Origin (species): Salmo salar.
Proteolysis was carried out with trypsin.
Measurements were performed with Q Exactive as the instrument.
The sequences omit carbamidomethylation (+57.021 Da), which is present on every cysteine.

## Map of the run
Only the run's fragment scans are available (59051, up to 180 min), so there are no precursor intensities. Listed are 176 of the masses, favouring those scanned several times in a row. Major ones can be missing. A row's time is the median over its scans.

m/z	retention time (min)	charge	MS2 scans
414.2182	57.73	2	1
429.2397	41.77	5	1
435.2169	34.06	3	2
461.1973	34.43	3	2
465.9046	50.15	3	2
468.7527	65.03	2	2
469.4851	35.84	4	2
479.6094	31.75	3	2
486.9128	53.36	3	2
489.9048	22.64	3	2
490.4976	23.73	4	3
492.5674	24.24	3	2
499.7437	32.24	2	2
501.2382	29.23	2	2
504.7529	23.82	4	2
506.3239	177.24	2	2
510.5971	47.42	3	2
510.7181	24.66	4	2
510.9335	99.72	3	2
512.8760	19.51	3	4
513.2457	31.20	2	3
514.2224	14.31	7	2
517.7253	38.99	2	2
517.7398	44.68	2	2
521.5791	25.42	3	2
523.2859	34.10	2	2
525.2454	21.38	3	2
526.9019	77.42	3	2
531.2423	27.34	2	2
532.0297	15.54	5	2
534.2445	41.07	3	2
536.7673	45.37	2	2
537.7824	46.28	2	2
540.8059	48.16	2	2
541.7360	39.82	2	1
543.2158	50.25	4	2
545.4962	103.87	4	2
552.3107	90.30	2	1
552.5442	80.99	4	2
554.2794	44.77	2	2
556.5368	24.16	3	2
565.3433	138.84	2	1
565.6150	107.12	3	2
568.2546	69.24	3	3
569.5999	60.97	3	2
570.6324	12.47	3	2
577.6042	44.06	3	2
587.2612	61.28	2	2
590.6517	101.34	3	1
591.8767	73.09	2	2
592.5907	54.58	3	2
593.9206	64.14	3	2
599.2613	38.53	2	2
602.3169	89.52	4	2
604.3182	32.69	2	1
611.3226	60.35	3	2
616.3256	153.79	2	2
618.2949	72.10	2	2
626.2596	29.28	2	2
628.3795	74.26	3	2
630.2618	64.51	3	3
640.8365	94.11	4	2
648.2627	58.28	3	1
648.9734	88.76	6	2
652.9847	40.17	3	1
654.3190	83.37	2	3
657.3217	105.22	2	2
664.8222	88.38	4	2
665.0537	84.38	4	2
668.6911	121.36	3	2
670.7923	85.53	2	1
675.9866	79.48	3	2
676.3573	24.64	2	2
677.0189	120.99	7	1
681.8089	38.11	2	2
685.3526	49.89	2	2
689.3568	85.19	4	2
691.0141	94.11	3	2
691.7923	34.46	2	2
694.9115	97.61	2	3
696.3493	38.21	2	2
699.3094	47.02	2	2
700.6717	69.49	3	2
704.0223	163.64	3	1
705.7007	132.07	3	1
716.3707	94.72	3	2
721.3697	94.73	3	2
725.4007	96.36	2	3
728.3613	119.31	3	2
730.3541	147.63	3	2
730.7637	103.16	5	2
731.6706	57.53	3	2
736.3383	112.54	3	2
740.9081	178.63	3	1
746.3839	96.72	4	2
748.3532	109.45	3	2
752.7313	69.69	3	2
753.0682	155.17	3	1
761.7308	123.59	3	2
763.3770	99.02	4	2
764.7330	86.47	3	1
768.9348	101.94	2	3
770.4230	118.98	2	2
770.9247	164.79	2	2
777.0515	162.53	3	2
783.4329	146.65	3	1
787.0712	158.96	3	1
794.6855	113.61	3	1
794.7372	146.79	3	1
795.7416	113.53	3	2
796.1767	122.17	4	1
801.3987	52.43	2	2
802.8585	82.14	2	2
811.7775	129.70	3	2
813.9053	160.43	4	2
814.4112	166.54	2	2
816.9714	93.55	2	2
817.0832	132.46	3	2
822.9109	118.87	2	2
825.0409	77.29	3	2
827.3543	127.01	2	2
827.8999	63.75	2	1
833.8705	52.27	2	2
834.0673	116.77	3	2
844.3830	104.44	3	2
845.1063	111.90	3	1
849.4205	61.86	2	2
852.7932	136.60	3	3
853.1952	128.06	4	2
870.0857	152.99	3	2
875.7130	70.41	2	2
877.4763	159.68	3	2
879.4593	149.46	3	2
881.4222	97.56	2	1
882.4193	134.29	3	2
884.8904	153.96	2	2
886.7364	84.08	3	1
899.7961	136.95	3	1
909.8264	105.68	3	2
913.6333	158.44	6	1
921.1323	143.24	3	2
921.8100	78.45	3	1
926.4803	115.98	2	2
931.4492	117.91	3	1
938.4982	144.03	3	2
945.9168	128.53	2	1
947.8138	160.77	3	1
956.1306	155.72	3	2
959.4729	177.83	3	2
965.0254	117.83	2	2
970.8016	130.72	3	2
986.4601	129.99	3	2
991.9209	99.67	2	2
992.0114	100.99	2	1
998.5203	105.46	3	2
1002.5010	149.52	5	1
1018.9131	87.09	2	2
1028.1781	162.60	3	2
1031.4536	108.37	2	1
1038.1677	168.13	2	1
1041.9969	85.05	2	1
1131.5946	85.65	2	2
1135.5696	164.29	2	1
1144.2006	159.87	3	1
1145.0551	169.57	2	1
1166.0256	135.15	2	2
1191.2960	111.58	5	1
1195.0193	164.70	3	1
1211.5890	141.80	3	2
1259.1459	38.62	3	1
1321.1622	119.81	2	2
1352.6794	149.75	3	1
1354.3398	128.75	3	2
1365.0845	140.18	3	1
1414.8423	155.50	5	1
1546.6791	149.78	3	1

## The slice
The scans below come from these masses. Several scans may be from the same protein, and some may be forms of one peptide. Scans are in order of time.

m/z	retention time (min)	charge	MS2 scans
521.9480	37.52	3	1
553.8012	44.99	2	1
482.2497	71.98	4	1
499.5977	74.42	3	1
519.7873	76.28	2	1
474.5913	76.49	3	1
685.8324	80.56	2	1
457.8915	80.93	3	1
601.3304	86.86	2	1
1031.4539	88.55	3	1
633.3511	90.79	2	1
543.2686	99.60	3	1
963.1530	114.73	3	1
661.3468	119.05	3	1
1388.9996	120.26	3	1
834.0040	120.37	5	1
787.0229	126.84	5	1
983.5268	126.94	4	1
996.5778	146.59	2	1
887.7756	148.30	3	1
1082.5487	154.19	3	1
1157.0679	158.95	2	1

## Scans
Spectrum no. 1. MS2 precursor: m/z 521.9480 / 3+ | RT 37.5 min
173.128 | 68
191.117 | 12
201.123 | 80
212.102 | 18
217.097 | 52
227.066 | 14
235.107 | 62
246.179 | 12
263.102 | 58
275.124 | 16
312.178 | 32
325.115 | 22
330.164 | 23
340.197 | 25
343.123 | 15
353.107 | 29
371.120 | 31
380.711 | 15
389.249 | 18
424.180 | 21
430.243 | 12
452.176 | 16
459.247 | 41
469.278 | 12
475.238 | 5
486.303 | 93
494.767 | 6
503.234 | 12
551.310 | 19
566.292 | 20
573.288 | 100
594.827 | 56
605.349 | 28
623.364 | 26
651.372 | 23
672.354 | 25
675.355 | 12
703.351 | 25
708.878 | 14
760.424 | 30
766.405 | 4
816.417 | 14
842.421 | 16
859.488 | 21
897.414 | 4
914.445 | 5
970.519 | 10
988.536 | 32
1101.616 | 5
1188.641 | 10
Explained peaks:
389.249 → y3 +NKK
486.303 → y4 +P
623.364 → y5 +H
760.424 → y6 +H
380.711 → y6^2
859.488 → y7 +V
430.243 → y7^2
988.536 → y8 +E
494.767 → y8^2
1101.616 → y9 +I
551.310 → y9^2
1188.641 → y10 +S
594.827 → y10^2
651.372 → y11^2 +I
708.878 → y12^2 +D
263.102 → b2 +FD
469.278 → y4-NH3
970.519 → y8-H2O
235.107 → a2
330.164 → SIE internal
340.197 → PNK internal
503.234 → EVHH internal
Candidate peptides:
1) FDISIEVHHPNKK | very strong

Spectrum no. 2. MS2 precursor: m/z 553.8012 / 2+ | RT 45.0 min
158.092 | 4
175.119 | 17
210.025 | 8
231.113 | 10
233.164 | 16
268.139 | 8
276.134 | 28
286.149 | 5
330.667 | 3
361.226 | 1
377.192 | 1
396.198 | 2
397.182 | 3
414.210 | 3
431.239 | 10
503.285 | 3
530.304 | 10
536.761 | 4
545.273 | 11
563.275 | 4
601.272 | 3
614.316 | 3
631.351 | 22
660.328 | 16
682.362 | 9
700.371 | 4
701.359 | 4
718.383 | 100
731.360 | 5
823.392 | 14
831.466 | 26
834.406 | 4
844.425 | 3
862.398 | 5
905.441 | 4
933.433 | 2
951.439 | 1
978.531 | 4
Explained peaks:
175.119 → y1 +R
431.239 → y3 +QQ
530.304 → y4 +V
631.351 → y5 +T
718.383 → y6 +S
831.466 → y7 +I
978.531 → y8 +F
276.134 → b3 +GAF
158.092 → y1-NH3
286.149 → y2-NH3
414.210 → y3-NH3
700.371 → y6-H2O
701.359 → y6-NH3
Candidate peptides:
1) GAFISTVQQR | very strong
Looks chimeric with: QRYPWMAR, charge 2, m/z 554.28; its peaks: y4 563.275, y5 660.328, b5 731.360, y6 823.392, b6 862.398, b7 933.433

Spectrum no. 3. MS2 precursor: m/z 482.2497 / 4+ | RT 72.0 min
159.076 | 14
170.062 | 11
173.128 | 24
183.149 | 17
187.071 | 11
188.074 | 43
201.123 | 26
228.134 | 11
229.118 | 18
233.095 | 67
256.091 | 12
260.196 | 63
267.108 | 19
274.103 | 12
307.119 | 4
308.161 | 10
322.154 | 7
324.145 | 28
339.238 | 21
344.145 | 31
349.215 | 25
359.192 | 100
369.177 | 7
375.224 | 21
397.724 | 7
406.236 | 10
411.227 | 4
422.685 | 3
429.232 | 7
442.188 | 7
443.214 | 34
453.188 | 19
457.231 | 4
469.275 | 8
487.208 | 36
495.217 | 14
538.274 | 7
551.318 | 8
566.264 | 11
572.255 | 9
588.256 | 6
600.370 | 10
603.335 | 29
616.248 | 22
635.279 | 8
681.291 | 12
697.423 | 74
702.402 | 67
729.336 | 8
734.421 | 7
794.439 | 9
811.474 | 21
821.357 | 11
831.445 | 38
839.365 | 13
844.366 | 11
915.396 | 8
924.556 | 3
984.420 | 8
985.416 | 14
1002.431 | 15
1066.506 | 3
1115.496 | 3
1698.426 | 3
Explained peaks:
359.192 → y3 +PDK
600.370 → y5 +LK
697.423 → y6 +P
349.215 → y6^2
811.474 → y7 +N
406.236 → y7^2
924.556 → y8 +L
487.208 → b3 +YWH
616.248 → b4 +E
729.336 → b5 +I
844.366 → b6 +D
422.685 → b6^2
915.396 → b7 +A
1002.431 → b8 +S
469.275 → y4-H2O
794.439 → y7-NH3
397.724 → y7-NH3^2
984.420 → b8-H2O
322.154 → a2
588.256 → a4
256.091 → DAS-H2O internal
274.103 → DAS internal
339.238 → PLK internal
453.188 → WHE internal
495.217 → HEID internal
551.318 → PLKPD internal
Candidate peptides:
1) YWHEIDASLNPLKPDK | very strong
Looks chimeric with: MEVDIDIK, charge 2, m/z 481.75; its peaks: y2 260.196, y3 375.224, y5 603.335, y6 702.402, y7 831.445

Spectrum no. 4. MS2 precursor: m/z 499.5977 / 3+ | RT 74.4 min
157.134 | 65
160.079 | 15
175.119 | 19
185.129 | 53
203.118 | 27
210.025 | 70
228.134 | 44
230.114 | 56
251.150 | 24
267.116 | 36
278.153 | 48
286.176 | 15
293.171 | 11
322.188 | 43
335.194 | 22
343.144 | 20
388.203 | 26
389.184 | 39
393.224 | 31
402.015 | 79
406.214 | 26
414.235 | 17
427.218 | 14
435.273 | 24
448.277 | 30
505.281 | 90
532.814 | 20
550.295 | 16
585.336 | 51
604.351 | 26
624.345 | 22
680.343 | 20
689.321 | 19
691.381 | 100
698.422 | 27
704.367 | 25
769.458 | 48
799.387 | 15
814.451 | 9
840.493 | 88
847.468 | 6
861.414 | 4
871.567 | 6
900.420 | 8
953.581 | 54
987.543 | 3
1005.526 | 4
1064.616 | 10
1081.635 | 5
Explained peaks:
278.153 → y2 +MK
406.214 → y3 +Q
505.281 → y4 +V
604.351 → y5 +V
691.381 → y6 +S
847.468 → y8 +GV
1005.526 → y10 +GT
388.203 → y3-H2O
389.184 → y3-NH3
987.543 → y10-H2O
689.321 → b8-H2O
286.176 → VSV internal
414.235 → SVVQ internal
Candidate peptides:
1) VSTGFGTGVSVVQMK | very strong

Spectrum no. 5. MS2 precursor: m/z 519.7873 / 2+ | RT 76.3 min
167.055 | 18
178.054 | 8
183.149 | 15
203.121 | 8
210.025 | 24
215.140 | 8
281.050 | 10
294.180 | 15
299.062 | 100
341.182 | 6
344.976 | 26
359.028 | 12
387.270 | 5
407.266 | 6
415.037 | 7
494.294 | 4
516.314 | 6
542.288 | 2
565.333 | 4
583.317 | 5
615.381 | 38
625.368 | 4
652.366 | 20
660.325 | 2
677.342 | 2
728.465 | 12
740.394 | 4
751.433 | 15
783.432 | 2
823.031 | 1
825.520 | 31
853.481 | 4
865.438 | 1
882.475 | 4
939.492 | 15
Explained peaks:
294.180 → y2 +FK
407.266 → y3 +L
494.294 → y4 +S
565.333 → y5 +A
652.366 → y6 +S
751.433 → y7 +V
882.475 → y8 +M
939.492 → y9 +G
865.438 → y8-NH3
Candidate peptides:
1) VGMVSASLFK | very strong

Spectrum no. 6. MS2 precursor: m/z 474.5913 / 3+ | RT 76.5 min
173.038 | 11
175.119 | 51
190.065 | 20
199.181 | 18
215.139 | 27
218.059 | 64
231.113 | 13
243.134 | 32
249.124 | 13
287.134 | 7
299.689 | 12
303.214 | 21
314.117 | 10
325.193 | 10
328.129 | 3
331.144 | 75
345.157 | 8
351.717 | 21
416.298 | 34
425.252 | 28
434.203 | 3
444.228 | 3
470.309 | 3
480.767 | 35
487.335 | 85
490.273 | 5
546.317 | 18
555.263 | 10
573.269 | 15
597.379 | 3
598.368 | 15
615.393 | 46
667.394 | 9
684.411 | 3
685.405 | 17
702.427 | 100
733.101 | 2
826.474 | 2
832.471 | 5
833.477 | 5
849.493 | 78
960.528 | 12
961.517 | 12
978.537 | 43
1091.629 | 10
Explained peaks:
175.119 → y1 +R
303.214 → y2 +K
416.298 → y3 +L
487.335 → y4 +A
615.393 → y5 +Q
702.427 → y6 +S
351.717 → y6^2
849.493 → y7 +F
425.252 → y7^2
978.537 → y8 +E
1091.629 → y9 +L
546.317 → y9^2
218.059 → b2 +CG
331.144 → b3 +L
444.228 → b4 +L
573.269 → b5 +E
470.309 → y4-NH3
598.368 → y5-NH3
299.689 → y5-NH3^2
684.411 → y6-H2O
685.405 → y6-NH3
832.471 → y7-NH3
960.528 → y8-H2O
961.517 → y8-NH3
480.767 → y8-H2O^2
555.263 → b5-H2O
190.065 → a2
215.139 → LE-CO internal
243.134 → LE internal
287.134 → SQA internal
434.203 → FSQA internal
833.477 → y7-NH3 13C
Candidate peptides:
1) CGLLEFSQALKR | very strong

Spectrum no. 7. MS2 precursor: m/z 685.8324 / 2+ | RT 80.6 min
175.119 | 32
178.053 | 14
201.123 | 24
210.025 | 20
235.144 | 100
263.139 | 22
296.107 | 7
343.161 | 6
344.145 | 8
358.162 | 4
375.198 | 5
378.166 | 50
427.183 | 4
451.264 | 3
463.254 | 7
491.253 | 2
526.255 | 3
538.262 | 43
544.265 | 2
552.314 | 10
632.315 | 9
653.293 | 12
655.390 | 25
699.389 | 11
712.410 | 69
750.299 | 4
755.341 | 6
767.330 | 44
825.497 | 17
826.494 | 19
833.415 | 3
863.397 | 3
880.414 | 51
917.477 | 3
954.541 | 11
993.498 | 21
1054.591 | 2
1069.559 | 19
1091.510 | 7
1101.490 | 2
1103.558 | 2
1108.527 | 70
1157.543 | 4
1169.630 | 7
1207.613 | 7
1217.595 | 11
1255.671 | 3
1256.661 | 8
Explained peaks:
175.119 → y1 +R
375.198 → y3 +AE
538.262 → y4 +Y
653.293 → y5 +D
767.330 → y6 +N
880.414 → y7 +L
993.498 → y8 +I
1108.527 → y9 +D
263.139 → b2 +YV
378.166 → b3 +D
491.253 → b4 +I
833.415 → b7 +LND
750.299 → y6-NH3
863.397 → y7-NH3
1091.510 → y9-NH3
235.144 → a2
463.254 → a4
343.161 → LND internal
Candidate peptides:
1) YVDILNDYAER | very strong
Looks chimeric with: ISVDEIGPQALAR, charge 2, m/z 684.88; its peaks: b2 201.123, b5 544.265, y6 655.390, y7 712.410, y8 825.497, y9 954.541, y10 1069.559, y12 1255.671

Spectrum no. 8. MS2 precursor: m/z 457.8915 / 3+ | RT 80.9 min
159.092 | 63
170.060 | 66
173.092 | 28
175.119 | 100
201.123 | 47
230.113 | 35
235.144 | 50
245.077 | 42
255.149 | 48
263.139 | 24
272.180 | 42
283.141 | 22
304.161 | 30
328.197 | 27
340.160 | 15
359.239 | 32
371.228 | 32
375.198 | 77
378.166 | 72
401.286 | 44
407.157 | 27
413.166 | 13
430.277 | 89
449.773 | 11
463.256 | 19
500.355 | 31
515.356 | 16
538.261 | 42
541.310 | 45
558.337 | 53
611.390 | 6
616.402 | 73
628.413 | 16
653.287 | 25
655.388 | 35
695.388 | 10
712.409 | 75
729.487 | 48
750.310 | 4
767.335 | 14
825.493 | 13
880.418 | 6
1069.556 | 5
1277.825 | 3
Explained peaks:
175.119 → y1 +R
304.161 → y2 +E
375.198 → y3 +A
538.261 → y4 +Y
653.287 → y5 +D
767.335 → y6 +N
880.418 → y7 +L
263.139 → b2 +YV
378.166 → b3 +D
750.310 → y6-NH3
235.144 → a2
Candidate peptides:
1) YVDILNDYAER at M+1 | very strong

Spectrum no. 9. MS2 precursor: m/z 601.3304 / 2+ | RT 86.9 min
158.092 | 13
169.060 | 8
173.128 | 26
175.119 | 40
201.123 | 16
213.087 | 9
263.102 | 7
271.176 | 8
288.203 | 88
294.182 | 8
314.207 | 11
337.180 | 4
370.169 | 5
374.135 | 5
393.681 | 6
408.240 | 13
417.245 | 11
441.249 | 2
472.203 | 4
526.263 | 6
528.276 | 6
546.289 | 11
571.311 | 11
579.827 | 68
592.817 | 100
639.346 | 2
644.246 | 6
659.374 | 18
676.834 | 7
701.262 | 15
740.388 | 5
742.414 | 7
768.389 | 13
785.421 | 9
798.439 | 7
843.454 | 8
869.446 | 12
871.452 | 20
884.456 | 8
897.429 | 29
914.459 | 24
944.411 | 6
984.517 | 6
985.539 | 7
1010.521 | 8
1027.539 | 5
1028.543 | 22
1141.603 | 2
Explained peaks:
175.119 → y1 +R
288.203 → y2 +I
417.245 → y3 +E
546.289 → y4 +E
528.276 → b4
785.421 → b6 +KE
914.459 → b7 +E
1027.539 → b8 +I
158.092 → y1-NH3
271.176 → y2-NH3
639.346 → b5-NH3
768.389 → b6-NH3
897.429 → b7-NH3
1010.521 → b8-NH3
592.817 → precursor-NH3^2
Candidate peptides:
1) LEREKEEIR | very strong

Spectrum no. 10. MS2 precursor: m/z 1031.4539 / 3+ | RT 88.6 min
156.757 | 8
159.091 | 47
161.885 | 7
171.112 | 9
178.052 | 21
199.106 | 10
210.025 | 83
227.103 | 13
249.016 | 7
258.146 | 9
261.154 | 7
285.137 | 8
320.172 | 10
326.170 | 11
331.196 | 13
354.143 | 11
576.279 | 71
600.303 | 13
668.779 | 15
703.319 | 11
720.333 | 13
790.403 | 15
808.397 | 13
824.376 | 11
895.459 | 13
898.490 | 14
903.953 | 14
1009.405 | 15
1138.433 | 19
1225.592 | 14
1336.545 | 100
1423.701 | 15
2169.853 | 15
Explained peaks:
576.279 → y5
720.333 → y7 +GS
1009.405 → y9 +CE
1138.433 → y10 +E
1336.545 → y12 +PT
668.779 → y12^2
320.172 → b2 +YR
808.397 → b6
1423.701 → b12
171.112 → PT-CO internal
199.106 → PT internal
326.170 → PLD internal
159.091 → imm(W)
Candidate peptides:
1) YRYPLDSQATVEM[+15.9949]WPTECEGSPACTK | strong

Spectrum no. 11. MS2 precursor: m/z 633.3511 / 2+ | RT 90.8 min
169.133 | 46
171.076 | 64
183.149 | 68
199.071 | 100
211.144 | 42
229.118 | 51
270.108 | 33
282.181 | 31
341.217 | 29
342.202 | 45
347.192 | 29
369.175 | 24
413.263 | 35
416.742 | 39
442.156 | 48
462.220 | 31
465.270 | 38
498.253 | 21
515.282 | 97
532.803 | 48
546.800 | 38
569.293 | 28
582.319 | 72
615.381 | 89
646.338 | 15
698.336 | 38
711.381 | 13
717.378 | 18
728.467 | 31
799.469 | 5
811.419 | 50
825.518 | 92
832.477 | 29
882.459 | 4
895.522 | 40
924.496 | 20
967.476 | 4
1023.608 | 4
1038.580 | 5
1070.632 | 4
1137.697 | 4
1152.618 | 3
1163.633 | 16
Explained peaks:
498.253 → y4
569.293 → y5 +A
698.336 → y6 +E
811.419 → y7 +I
924.496 → y8 +L
1152.618 → y10 +DL
229.118 → b2 +LD
342.202 → b3 +L
Candidate peptides:
1) LDLLIEASYTK | very strong

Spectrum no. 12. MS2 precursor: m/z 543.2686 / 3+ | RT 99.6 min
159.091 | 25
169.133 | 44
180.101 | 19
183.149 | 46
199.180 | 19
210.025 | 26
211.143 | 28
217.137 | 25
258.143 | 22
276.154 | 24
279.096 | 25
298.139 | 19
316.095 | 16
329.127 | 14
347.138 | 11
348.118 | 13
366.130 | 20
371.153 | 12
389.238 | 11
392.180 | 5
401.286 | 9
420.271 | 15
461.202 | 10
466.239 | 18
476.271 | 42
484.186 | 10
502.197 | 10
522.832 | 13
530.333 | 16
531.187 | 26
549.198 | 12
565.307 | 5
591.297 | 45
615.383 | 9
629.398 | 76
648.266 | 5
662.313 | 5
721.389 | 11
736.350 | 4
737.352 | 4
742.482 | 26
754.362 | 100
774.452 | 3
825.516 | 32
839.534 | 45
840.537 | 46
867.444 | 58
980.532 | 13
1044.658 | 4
Explained peaks:
276.154 → y2 +EK
389.238 → y3 +L
476.271 → y4 +S
591.297 → y5 +D
754.362 → y6 +Y
867.444 → y7 +L
980.532 → y8 +I
549.198 → b5
648.266 → b6 +V
258.143 → y2-H2O
736.350 → y6-H2O
316.095 → b3-H2O
531.187 → b5-H2O
329.127 → SMQ-H2O internal
347.138 → SMQ internal
348.118 → YDS-H2O internal
366.130 → YDS internal
392.180 → LYD internal
Candidate peptides:
1) DSMQSVILYDSLEK | very strong

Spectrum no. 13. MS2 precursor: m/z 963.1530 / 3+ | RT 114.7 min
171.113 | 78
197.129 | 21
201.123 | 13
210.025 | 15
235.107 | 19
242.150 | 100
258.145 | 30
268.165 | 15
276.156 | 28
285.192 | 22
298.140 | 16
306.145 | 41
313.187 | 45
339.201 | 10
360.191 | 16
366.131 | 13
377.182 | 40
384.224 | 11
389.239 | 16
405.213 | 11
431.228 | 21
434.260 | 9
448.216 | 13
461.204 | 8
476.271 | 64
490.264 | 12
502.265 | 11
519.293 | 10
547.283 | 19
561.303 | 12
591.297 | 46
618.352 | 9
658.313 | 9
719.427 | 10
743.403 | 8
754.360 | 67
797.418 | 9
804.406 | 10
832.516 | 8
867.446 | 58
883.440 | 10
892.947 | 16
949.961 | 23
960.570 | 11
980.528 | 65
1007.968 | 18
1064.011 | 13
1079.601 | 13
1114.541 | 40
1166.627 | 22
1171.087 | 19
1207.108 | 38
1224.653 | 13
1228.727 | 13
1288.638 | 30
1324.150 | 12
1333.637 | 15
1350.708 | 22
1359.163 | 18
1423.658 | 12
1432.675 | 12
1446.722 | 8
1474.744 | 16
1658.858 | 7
Against scan 12, the neutral mass is about 1259.65 Da heavier. Recurring here: scan 12's y2, y3, y4, y5, y6, y7 and y8.
Explained peaks:
276.156 → y2 +EK
389.239 → y3 +L
476.271 → y4 +S
591.297 → y5 +D
754.360 → y6 +Y
867.446 → y7 +L
980.528 → y8 +I
1079.601 → y9 +V
1166.627 → y10 +S
949.961 → y16^2
1064.011 → y18^2 +LD
1114.541 → y19^2 +T
1171.087 → y20^2 +L
1359.163 → y24^2
171.113 → b2 +AV
242.150 → b3 +A
313.187 → b4 +A
547.283 → b6 +YA
258.145 → y2-H2O
883.440 → y15-H2O^2
743.403 → b8-H2O
285.192 → a4
519.293 → a6
201.123 → SL internal
235.107 → AY internal
306.145 → AAY internal
366.131 → YDS internal
377.182 → AAYA internal
405.213 → VAAY internal
Candidate peptides:
1) AVAAYALTLDDRDSMQSVILYDSLEK | very strong

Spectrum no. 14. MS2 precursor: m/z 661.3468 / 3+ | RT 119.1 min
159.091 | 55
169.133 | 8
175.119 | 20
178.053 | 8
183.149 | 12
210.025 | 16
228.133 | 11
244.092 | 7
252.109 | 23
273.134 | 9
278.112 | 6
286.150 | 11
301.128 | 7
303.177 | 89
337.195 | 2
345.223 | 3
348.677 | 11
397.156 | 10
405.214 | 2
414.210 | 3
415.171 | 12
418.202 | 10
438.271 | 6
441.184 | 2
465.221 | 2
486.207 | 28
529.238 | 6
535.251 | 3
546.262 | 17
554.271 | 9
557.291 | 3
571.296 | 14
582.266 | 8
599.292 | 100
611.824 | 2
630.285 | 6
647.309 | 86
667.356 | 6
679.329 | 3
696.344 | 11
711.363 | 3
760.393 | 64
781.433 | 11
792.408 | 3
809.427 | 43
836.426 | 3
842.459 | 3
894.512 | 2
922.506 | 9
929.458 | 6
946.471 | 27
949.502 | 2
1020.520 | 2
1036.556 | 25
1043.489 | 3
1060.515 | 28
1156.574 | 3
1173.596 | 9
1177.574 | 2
Explained peaks:
175.119 → y1 +R
303.177 → y2 +Q
418.202 → y3 +D
546.262 → y4 +Q
647.309 → y5 +T
760.393 → y6 +L
946.471 → y7 +W
1060.515 → y8 +N
1173.596 → y9 +I
252.109 → b2 +HN
415.171 → b3 +Y
486.207 → b4 +A
599.292 → b5 +L
696.344 → b6 +P
348.677 → b6^2
809.427 → b7 +I
405.214 → b7^2
922.506 → b8 +I
1036.556 → b9 +N
611.824 → b10^2 +W
286.150 → y2-NH3
529.238 → y4-NH3
630.285 → y5-NH3
465.221 → y7-NH3^2
1043.489 → y8-NH3
1156.574 → y9-NH3
397.156 → b3-H2O
582.266 → b5-NH3
792.408 → b7-NH3
571.296 → a5
781.433 → a7
894.512 → a8
228.133 → IN internal
244.092 → QD internal
273.134 → NW-CO internal
278.112 → NY internal
301.128 → NW internal
414.210 → INW internal
438.271 → PIIN internal
159.091 → imm(W)
Candidate peptides:
1) HNYALPIINWLTQDQR | very strong

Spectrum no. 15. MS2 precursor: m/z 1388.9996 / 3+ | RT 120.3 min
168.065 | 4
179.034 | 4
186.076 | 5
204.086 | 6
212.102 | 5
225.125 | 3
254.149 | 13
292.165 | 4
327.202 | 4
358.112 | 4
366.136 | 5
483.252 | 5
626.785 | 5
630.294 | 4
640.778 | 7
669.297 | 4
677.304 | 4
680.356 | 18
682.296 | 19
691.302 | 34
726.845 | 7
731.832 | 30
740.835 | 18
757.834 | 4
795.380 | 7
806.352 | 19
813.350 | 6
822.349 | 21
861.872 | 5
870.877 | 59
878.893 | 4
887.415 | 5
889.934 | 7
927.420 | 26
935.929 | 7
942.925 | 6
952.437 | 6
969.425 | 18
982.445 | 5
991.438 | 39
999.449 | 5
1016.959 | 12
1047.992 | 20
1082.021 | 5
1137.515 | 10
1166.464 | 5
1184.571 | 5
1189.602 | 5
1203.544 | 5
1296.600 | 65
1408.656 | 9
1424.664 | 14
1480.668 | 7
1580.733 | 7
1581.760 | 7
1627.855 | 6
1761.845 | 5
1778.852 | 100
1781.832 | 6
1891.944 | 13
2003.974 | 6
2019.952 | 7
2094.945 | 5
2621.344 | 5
Explained peaks:
680.356 → y5
795.380 → y6 +D
1296.600 → y10
1424.664 → y11 +Q
1580.733 → y13 +GV
1778.852 → y15 +PT
889.934 → y15^2
1891.944 → y16 +L
292.165 → b2 +YK
952.437 → b17^2
1016.959 → b18^2 +E
1137.515 → b20^2 +IQ
1761.845 → y15-NH3
Candidate peptides:
1) YKPPPN[+0.9840]EAFTDSSHTVMEIQLPTGVQPFQEDLNMFR | moderate

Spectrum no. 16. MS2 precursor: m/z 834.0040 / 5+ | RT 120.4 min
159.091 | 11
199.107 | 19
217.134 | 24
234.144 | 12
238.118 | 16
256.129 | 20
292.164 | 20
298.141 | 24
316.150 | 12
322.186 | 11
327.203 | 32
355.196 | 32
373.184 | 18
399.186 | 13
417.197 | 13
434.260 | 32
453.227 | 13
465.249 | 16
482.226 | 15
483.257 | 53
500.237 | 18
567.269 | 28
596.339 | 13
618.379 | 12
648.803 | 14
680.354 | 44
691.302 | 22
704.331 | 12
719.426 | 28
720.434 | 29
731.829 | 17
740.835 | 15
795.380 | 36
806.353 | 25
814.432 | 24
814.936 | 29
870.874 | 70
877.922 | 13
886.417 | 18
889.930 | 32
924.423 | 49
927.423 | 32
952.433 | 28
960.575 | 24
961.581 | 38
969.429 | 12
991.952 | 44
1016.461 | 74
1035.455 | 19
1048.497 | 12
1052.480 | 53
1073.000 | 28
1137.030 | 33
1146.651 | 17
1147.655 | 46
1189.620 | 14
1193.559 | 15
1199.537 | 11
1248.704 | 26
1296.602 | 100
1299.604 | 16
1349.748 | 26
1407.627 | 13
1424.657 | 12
Explained peaks:
322.186 → y2 +FR
453.227 → y3 +M
567.269 → y4 +N
680.354 → y5 +L
795.380 → y6 +D
924.423 → y7 +E
1052.480 → y8 +Q
1296.602 → y10 +PF
648.803 → y10^2
1424.657 → y11 +Q
889.930 → y15^2
292.164 → b2 +YK
886.417 → b16^2
1016.461 → b18^2 +ME
1073.000 → b19^2 +I
1137.030 → b20^2 +Q
1035.455 → y8-NH3
1407.627 → y11-NH3
238.118 → PTG-H2O internal
256.129 → PTG internal
355.196 → PTGV internal
373.184 → QPF internal
483.257 → PTGVQ internal
Candidate peptides:
1) YKPPPNEAFTDSSHTVMEIQLPTGVQPFQEDLNMFR at M+2 | strong

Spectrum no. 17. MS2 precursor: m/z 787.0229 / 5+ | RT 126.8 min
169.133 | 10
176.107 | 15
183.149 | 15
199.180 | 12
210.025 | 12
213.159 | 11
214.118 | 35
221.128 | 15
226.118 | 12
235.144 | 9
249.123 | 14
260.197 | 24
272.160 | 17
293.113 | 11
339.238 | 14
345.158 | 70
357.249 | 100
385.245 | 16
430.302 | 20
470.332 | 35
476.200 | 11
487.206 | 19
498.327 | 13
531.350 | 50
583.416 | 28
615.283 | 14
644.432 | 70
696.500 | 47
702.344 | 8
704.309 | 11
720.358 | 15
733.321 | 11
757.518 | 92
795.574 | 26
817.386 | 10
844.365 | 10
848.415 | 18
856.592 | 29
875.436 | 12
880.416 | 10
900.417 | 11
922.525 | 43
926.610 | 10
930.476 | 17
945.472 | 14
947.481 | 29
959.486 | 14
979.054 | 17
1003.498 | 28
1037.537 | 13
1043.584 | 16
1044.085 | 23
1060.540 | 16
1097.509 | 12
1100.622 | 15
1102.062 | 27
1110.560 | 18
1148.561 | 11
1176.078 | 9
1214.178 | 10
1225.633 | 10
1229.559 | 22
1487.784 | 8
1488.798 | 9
Explained peaks:
260.197 → y2 +IK
430.302 → y4 +GL
531.350 → y5 +T
644.432 → y6 +L
757.518 → y7 +L
856.592 → y8 +V
487.206 → b3 +YWH
844.365 → b6 +EID
1229.559 → b10
615.283 → b10^2
720.358 → b12^2 +PL
1097.509 → b9-H2O
945.472 → b16-H2O^2
272.160 → ASL internal
339.238 → PLK internal
385.245 → LLTG internal
Candidate peptides:
1) YWHEIDASLNPLKPDKVSAQTVETTSYVLLTGLIK at M+1 | strong

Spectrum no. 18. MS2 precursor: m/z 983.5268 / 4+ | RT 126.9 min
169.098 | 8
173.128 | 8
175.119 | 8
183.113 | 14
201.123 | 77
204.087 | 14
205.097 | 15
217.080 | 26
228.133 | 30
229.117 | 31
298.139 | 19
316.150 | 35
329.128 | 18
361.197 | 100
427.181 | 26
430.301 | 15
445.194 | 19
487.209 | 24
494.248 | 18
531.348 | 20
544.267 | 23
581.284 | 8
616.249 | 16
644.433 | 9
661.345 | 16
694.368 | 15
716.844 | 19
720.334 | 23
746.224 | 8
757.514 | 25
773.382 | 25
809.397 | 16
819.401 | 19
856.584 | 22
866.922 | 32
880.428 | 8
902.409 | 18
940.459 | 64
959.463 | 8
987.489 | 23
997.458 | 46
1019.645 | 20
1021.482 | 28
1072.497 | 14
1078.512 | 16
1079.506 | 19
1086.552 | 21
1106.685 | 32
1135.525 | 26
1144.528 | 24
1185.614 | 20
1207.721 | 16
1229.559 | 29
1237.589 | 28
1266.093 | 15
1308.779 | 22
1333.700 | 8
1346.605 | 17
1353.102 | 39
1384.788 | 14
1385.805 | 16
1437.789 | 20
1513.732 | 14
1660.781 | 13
Explained peaks:
430.301 → y4
531.348 → y5 +T
644.433 → y6 +L
757.514 → y7 +L
856.584 → y8 +V
1019.645 → y9 +Y
1106.685 → y10 +S
1207.721 → y11 +T
1308.779 → y12 +T
487.209 → b3 +YWH
616.249 → b4 +E
1229.559 → b10
Candidate peptides:
1) YWHEIDASLNPLKPDKVSAQTVETTSYVLLTGLIK at M+1 | strong
2) YWHEIDASLNPLKPDKVSAQ[+0.9840]TVETTSYVLLTGLIK | very weak

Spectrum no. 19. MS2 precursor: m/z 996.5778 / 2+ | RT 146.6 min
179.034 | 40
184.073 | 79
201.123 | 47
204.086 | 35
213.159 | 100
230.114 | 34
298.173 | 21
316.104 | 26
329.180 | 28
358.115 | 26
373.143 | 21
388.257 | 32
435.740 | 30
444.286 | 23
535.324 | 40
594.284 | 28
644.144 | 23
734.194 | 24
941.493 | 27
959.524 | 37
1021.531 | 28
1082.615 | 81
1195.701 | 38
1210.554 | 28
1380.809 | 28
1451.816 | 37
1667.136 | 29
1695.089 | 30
Explained peaks:
388.257 → y4
535.324 → y5 +F
1082.615 → y10
1195.701 → y11 +I
1380.809 → y13 +GQ
1451.816 → y14 +A
213.159 → b2 +VL
201.123 → y2-NH3
230.114 → TGA internal
329.180 → VTGA internal
Candidate peptides:
1) VLVTGAAGQIAYSLLFGIAK | strong

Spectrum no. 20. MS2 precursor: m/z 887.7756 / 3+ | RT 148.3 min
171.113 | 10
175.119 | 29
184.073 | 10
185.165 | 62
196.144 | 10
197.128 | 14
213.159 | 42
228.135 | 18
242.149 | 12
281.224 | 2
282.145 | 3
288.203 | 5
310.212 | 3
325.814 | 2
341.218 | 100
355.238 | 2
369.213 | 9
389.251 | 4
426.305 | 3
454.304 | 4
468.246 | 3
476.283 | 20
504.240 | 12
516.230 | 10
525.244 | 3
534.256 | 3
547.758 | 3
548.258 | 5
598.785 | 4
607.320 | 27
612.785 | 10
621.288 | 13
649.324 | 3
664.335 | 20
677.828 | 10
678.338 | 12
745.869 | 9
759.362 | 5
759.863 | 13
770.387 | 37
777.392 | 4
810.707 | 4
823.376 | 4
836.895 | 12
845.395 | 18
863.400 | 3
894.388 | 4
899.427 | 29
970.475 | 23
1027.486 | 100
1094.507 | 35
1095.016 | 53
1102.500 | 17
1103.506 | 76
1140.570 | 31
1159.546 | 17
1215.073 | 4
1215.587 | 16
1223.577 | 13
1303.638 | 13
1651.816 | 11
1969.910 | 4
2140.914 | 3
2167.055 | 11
Explained peaks: -
Candidate peptides: unidentified

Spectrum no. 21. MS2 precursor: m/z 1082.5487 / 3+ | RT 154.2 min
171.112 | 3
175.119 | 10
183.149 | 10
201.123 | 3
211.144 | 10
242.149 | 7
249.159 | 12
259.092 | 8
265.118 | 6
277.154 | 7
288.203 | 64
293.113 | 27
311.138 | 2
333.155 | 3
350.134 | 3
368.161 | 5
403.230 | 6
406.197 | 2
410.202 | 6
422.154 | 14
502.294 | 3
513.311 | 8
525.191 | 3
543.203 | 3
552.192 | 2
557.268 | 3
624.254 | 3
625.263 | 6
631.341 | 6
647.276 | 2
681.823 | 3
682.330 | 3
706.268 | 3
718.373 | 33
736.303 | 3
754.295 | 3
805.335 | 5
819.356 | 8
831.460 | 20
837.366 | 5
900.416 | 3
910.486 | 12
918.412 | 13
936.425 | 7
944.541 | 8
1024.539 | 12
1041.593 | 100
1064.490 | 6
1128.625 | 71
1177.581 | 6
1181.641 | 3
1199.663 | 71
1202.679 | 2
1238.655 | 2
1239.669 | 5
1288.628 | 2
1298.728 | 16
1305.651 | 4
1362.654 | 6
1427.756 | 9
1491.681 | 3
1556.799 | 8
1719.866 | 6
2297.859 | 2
Explained peaks:
175.119 → y1 +R
831.460 → y7
171.112 → b2 +AV
242.149 → b3 +A
1362.654 → b25-NH3^2
Candidate peptides:
1) AVAAYALTLDDRDSMQSVILYDSLEKQAR at M+3 | very weak
2) AVAAYALTLDDRDSMQ[+0.9840]SVILYDSLEKQAR at M+2 | very weak

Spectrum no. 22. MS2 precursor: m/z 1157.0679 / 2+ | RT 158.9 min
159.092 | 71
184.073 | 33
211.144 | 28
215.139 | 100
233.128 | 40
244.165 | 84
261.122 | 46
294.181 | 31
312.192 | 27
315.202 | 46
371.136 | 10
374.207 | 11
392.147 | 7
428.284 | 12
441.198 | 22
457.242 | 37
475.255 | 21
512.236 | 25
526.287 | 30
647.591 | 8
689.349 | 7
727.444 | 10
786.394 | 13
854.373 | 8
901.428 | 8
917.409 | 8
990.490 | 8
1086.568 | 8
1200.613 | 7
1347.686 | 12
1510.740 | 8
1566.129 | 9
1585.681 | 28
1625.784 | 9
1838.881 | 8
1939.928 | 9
Explained peaks:
244.165 → y2 +PK
315.202 → y3 +A
428.284 → y4 +I
727.444 → y6 +WI
1347.686 → y11
261.122 → b2 +YP
374.207 → b3 +L
475.255 → b4 +T
689.349 → b6 +VD
1585.681 → b13
457.242 → b4-H2O
233.128 → a2
211.144 → PL internal
215.139 → LT internal
294.181 → PLT-H2O internal
312.192 → PLT internal
392.147 → DFE internal
526.287 → PLTVD internal
159.092 → imm(W)
Candidate peptides:
1) YPLTVDFEDFGWDWIIAPK at M+1 | very strong

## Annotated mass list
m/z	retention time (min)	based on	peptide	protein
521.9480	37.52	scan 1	FDISIEVHHPNKK	Complement C5 isoform X1 (A0A1S3PRG9)
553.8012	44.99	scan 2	GAFISTVQQR	MDHC
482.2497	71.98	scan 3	YWHEIDASLNPLKPDK	Complement C5 isoform X1 (A0A1S3PRG9)
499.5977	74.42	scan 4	VSTGFGTGVSVVQMK	Complement C5 isoform X1 (A0A1S3PRG9)
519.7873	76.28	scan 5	VGMVSASLFK	Complement C5 isoform X1 (A0A1S3PRG9)
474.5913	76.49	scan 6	CGLLEFSQALKR	Complement C5 isoform X1 (A0A1S3PRG9)
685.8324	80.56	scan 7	YVDILNDYAER	Complement C5 isoform X1 (A0A1S3PRG9)
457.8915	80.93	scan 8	YVDILNDYAER at M+1	Complement C5 isoform X1 (A0A1S3PRG9)
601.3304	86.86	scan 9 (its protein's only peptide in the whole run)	LEREKEEIR	afap1l2 (rests on one peptide)
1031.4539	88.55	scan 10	YRYPLDSQATVEM[+15.9949]WPTECEGSPACTK	Complement C5 isoform X1 (A0A1S3PRG9)
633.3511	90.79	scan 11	LDLLIEASYTK	Complement C5 isoform X1 (A0A1S3PRG9)
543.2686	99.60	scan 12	DSMQSVILYDSLEK	Complement C5 isoform X1 (A0A1S3PRG9)
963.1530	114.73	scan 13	AVAAYALTLDDRDSMQSVILYDSLEK	Complement C5 isoform X1 (A0A1S3PRG9)
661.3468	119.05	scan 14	HNYALPIINWLTQDQR	Complement C5 isoform X1 (A0A1S3PRG9)
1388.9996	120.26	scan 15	YKPPPN[+0.9840]EAFTDSSHTVMEIQLPTGVQPFQEDLNMFR (uncertain)	Complement C5 isoform X1 (A0A1S3PRG9), if the peptide is right
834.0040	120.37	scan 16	YKPPPNEAFTDSSHTVMEIQLPTGVQPFQEDLNMFR at M+2	Complement C5 isoform X1 (A0A1S3PRG9)
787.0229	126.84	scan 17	YWHEIDASLNPLKPDKVSAQTVETTSYVLLTGLIK at M+1	Complement C5 isoform X1 (A0A1S3PRG9)
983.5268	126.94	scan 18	YWHEIDASLNPLKPDKVSAQTVETTSYVLLTGLIK at M+1	Complement C5 isoform X1 (A0A1S3PRG9)
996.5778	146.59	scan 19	VLVTGAAGQIAYSLLFGIAK	MDHC
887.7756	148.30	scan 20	unknown	-
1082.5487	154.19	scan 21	AVAAYALTLDDRDSMQSVILYDSLEKQAR at M+3 (only a guess)	Complement C5 isoform X1 (A0A1S3PRG9), if the peptide is right
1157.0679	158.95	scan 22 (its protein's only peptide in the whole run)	YPLTVDFEDFGWDWIIAPK at M+1	GDF-8 (rests on one peptide)

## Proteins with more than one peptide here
- Scans 1, 3, 4, 5, 6, 7, 8, 10, 11, 12, 13, 14, 16, 17 and 18: 13 peptides of Complement C5 isoform X1 (c5, A0A1S3PRG9). These scans cover residues 1174-1185, 1204-1229, 1242-1276, 1279-1294, 1324-1334, 1364-1378, 1393-1405, 1422-1457, 1499-1508 and 1650-1686 of its 1692 residues. Scans 15 and 21 may belong here too.
- Scans 2 and 19: 2 peptides of Malate dehydrogenase (MDHC, B5X2Q1). These scans cover residues 8-27 and 222-231 of its 334 residues.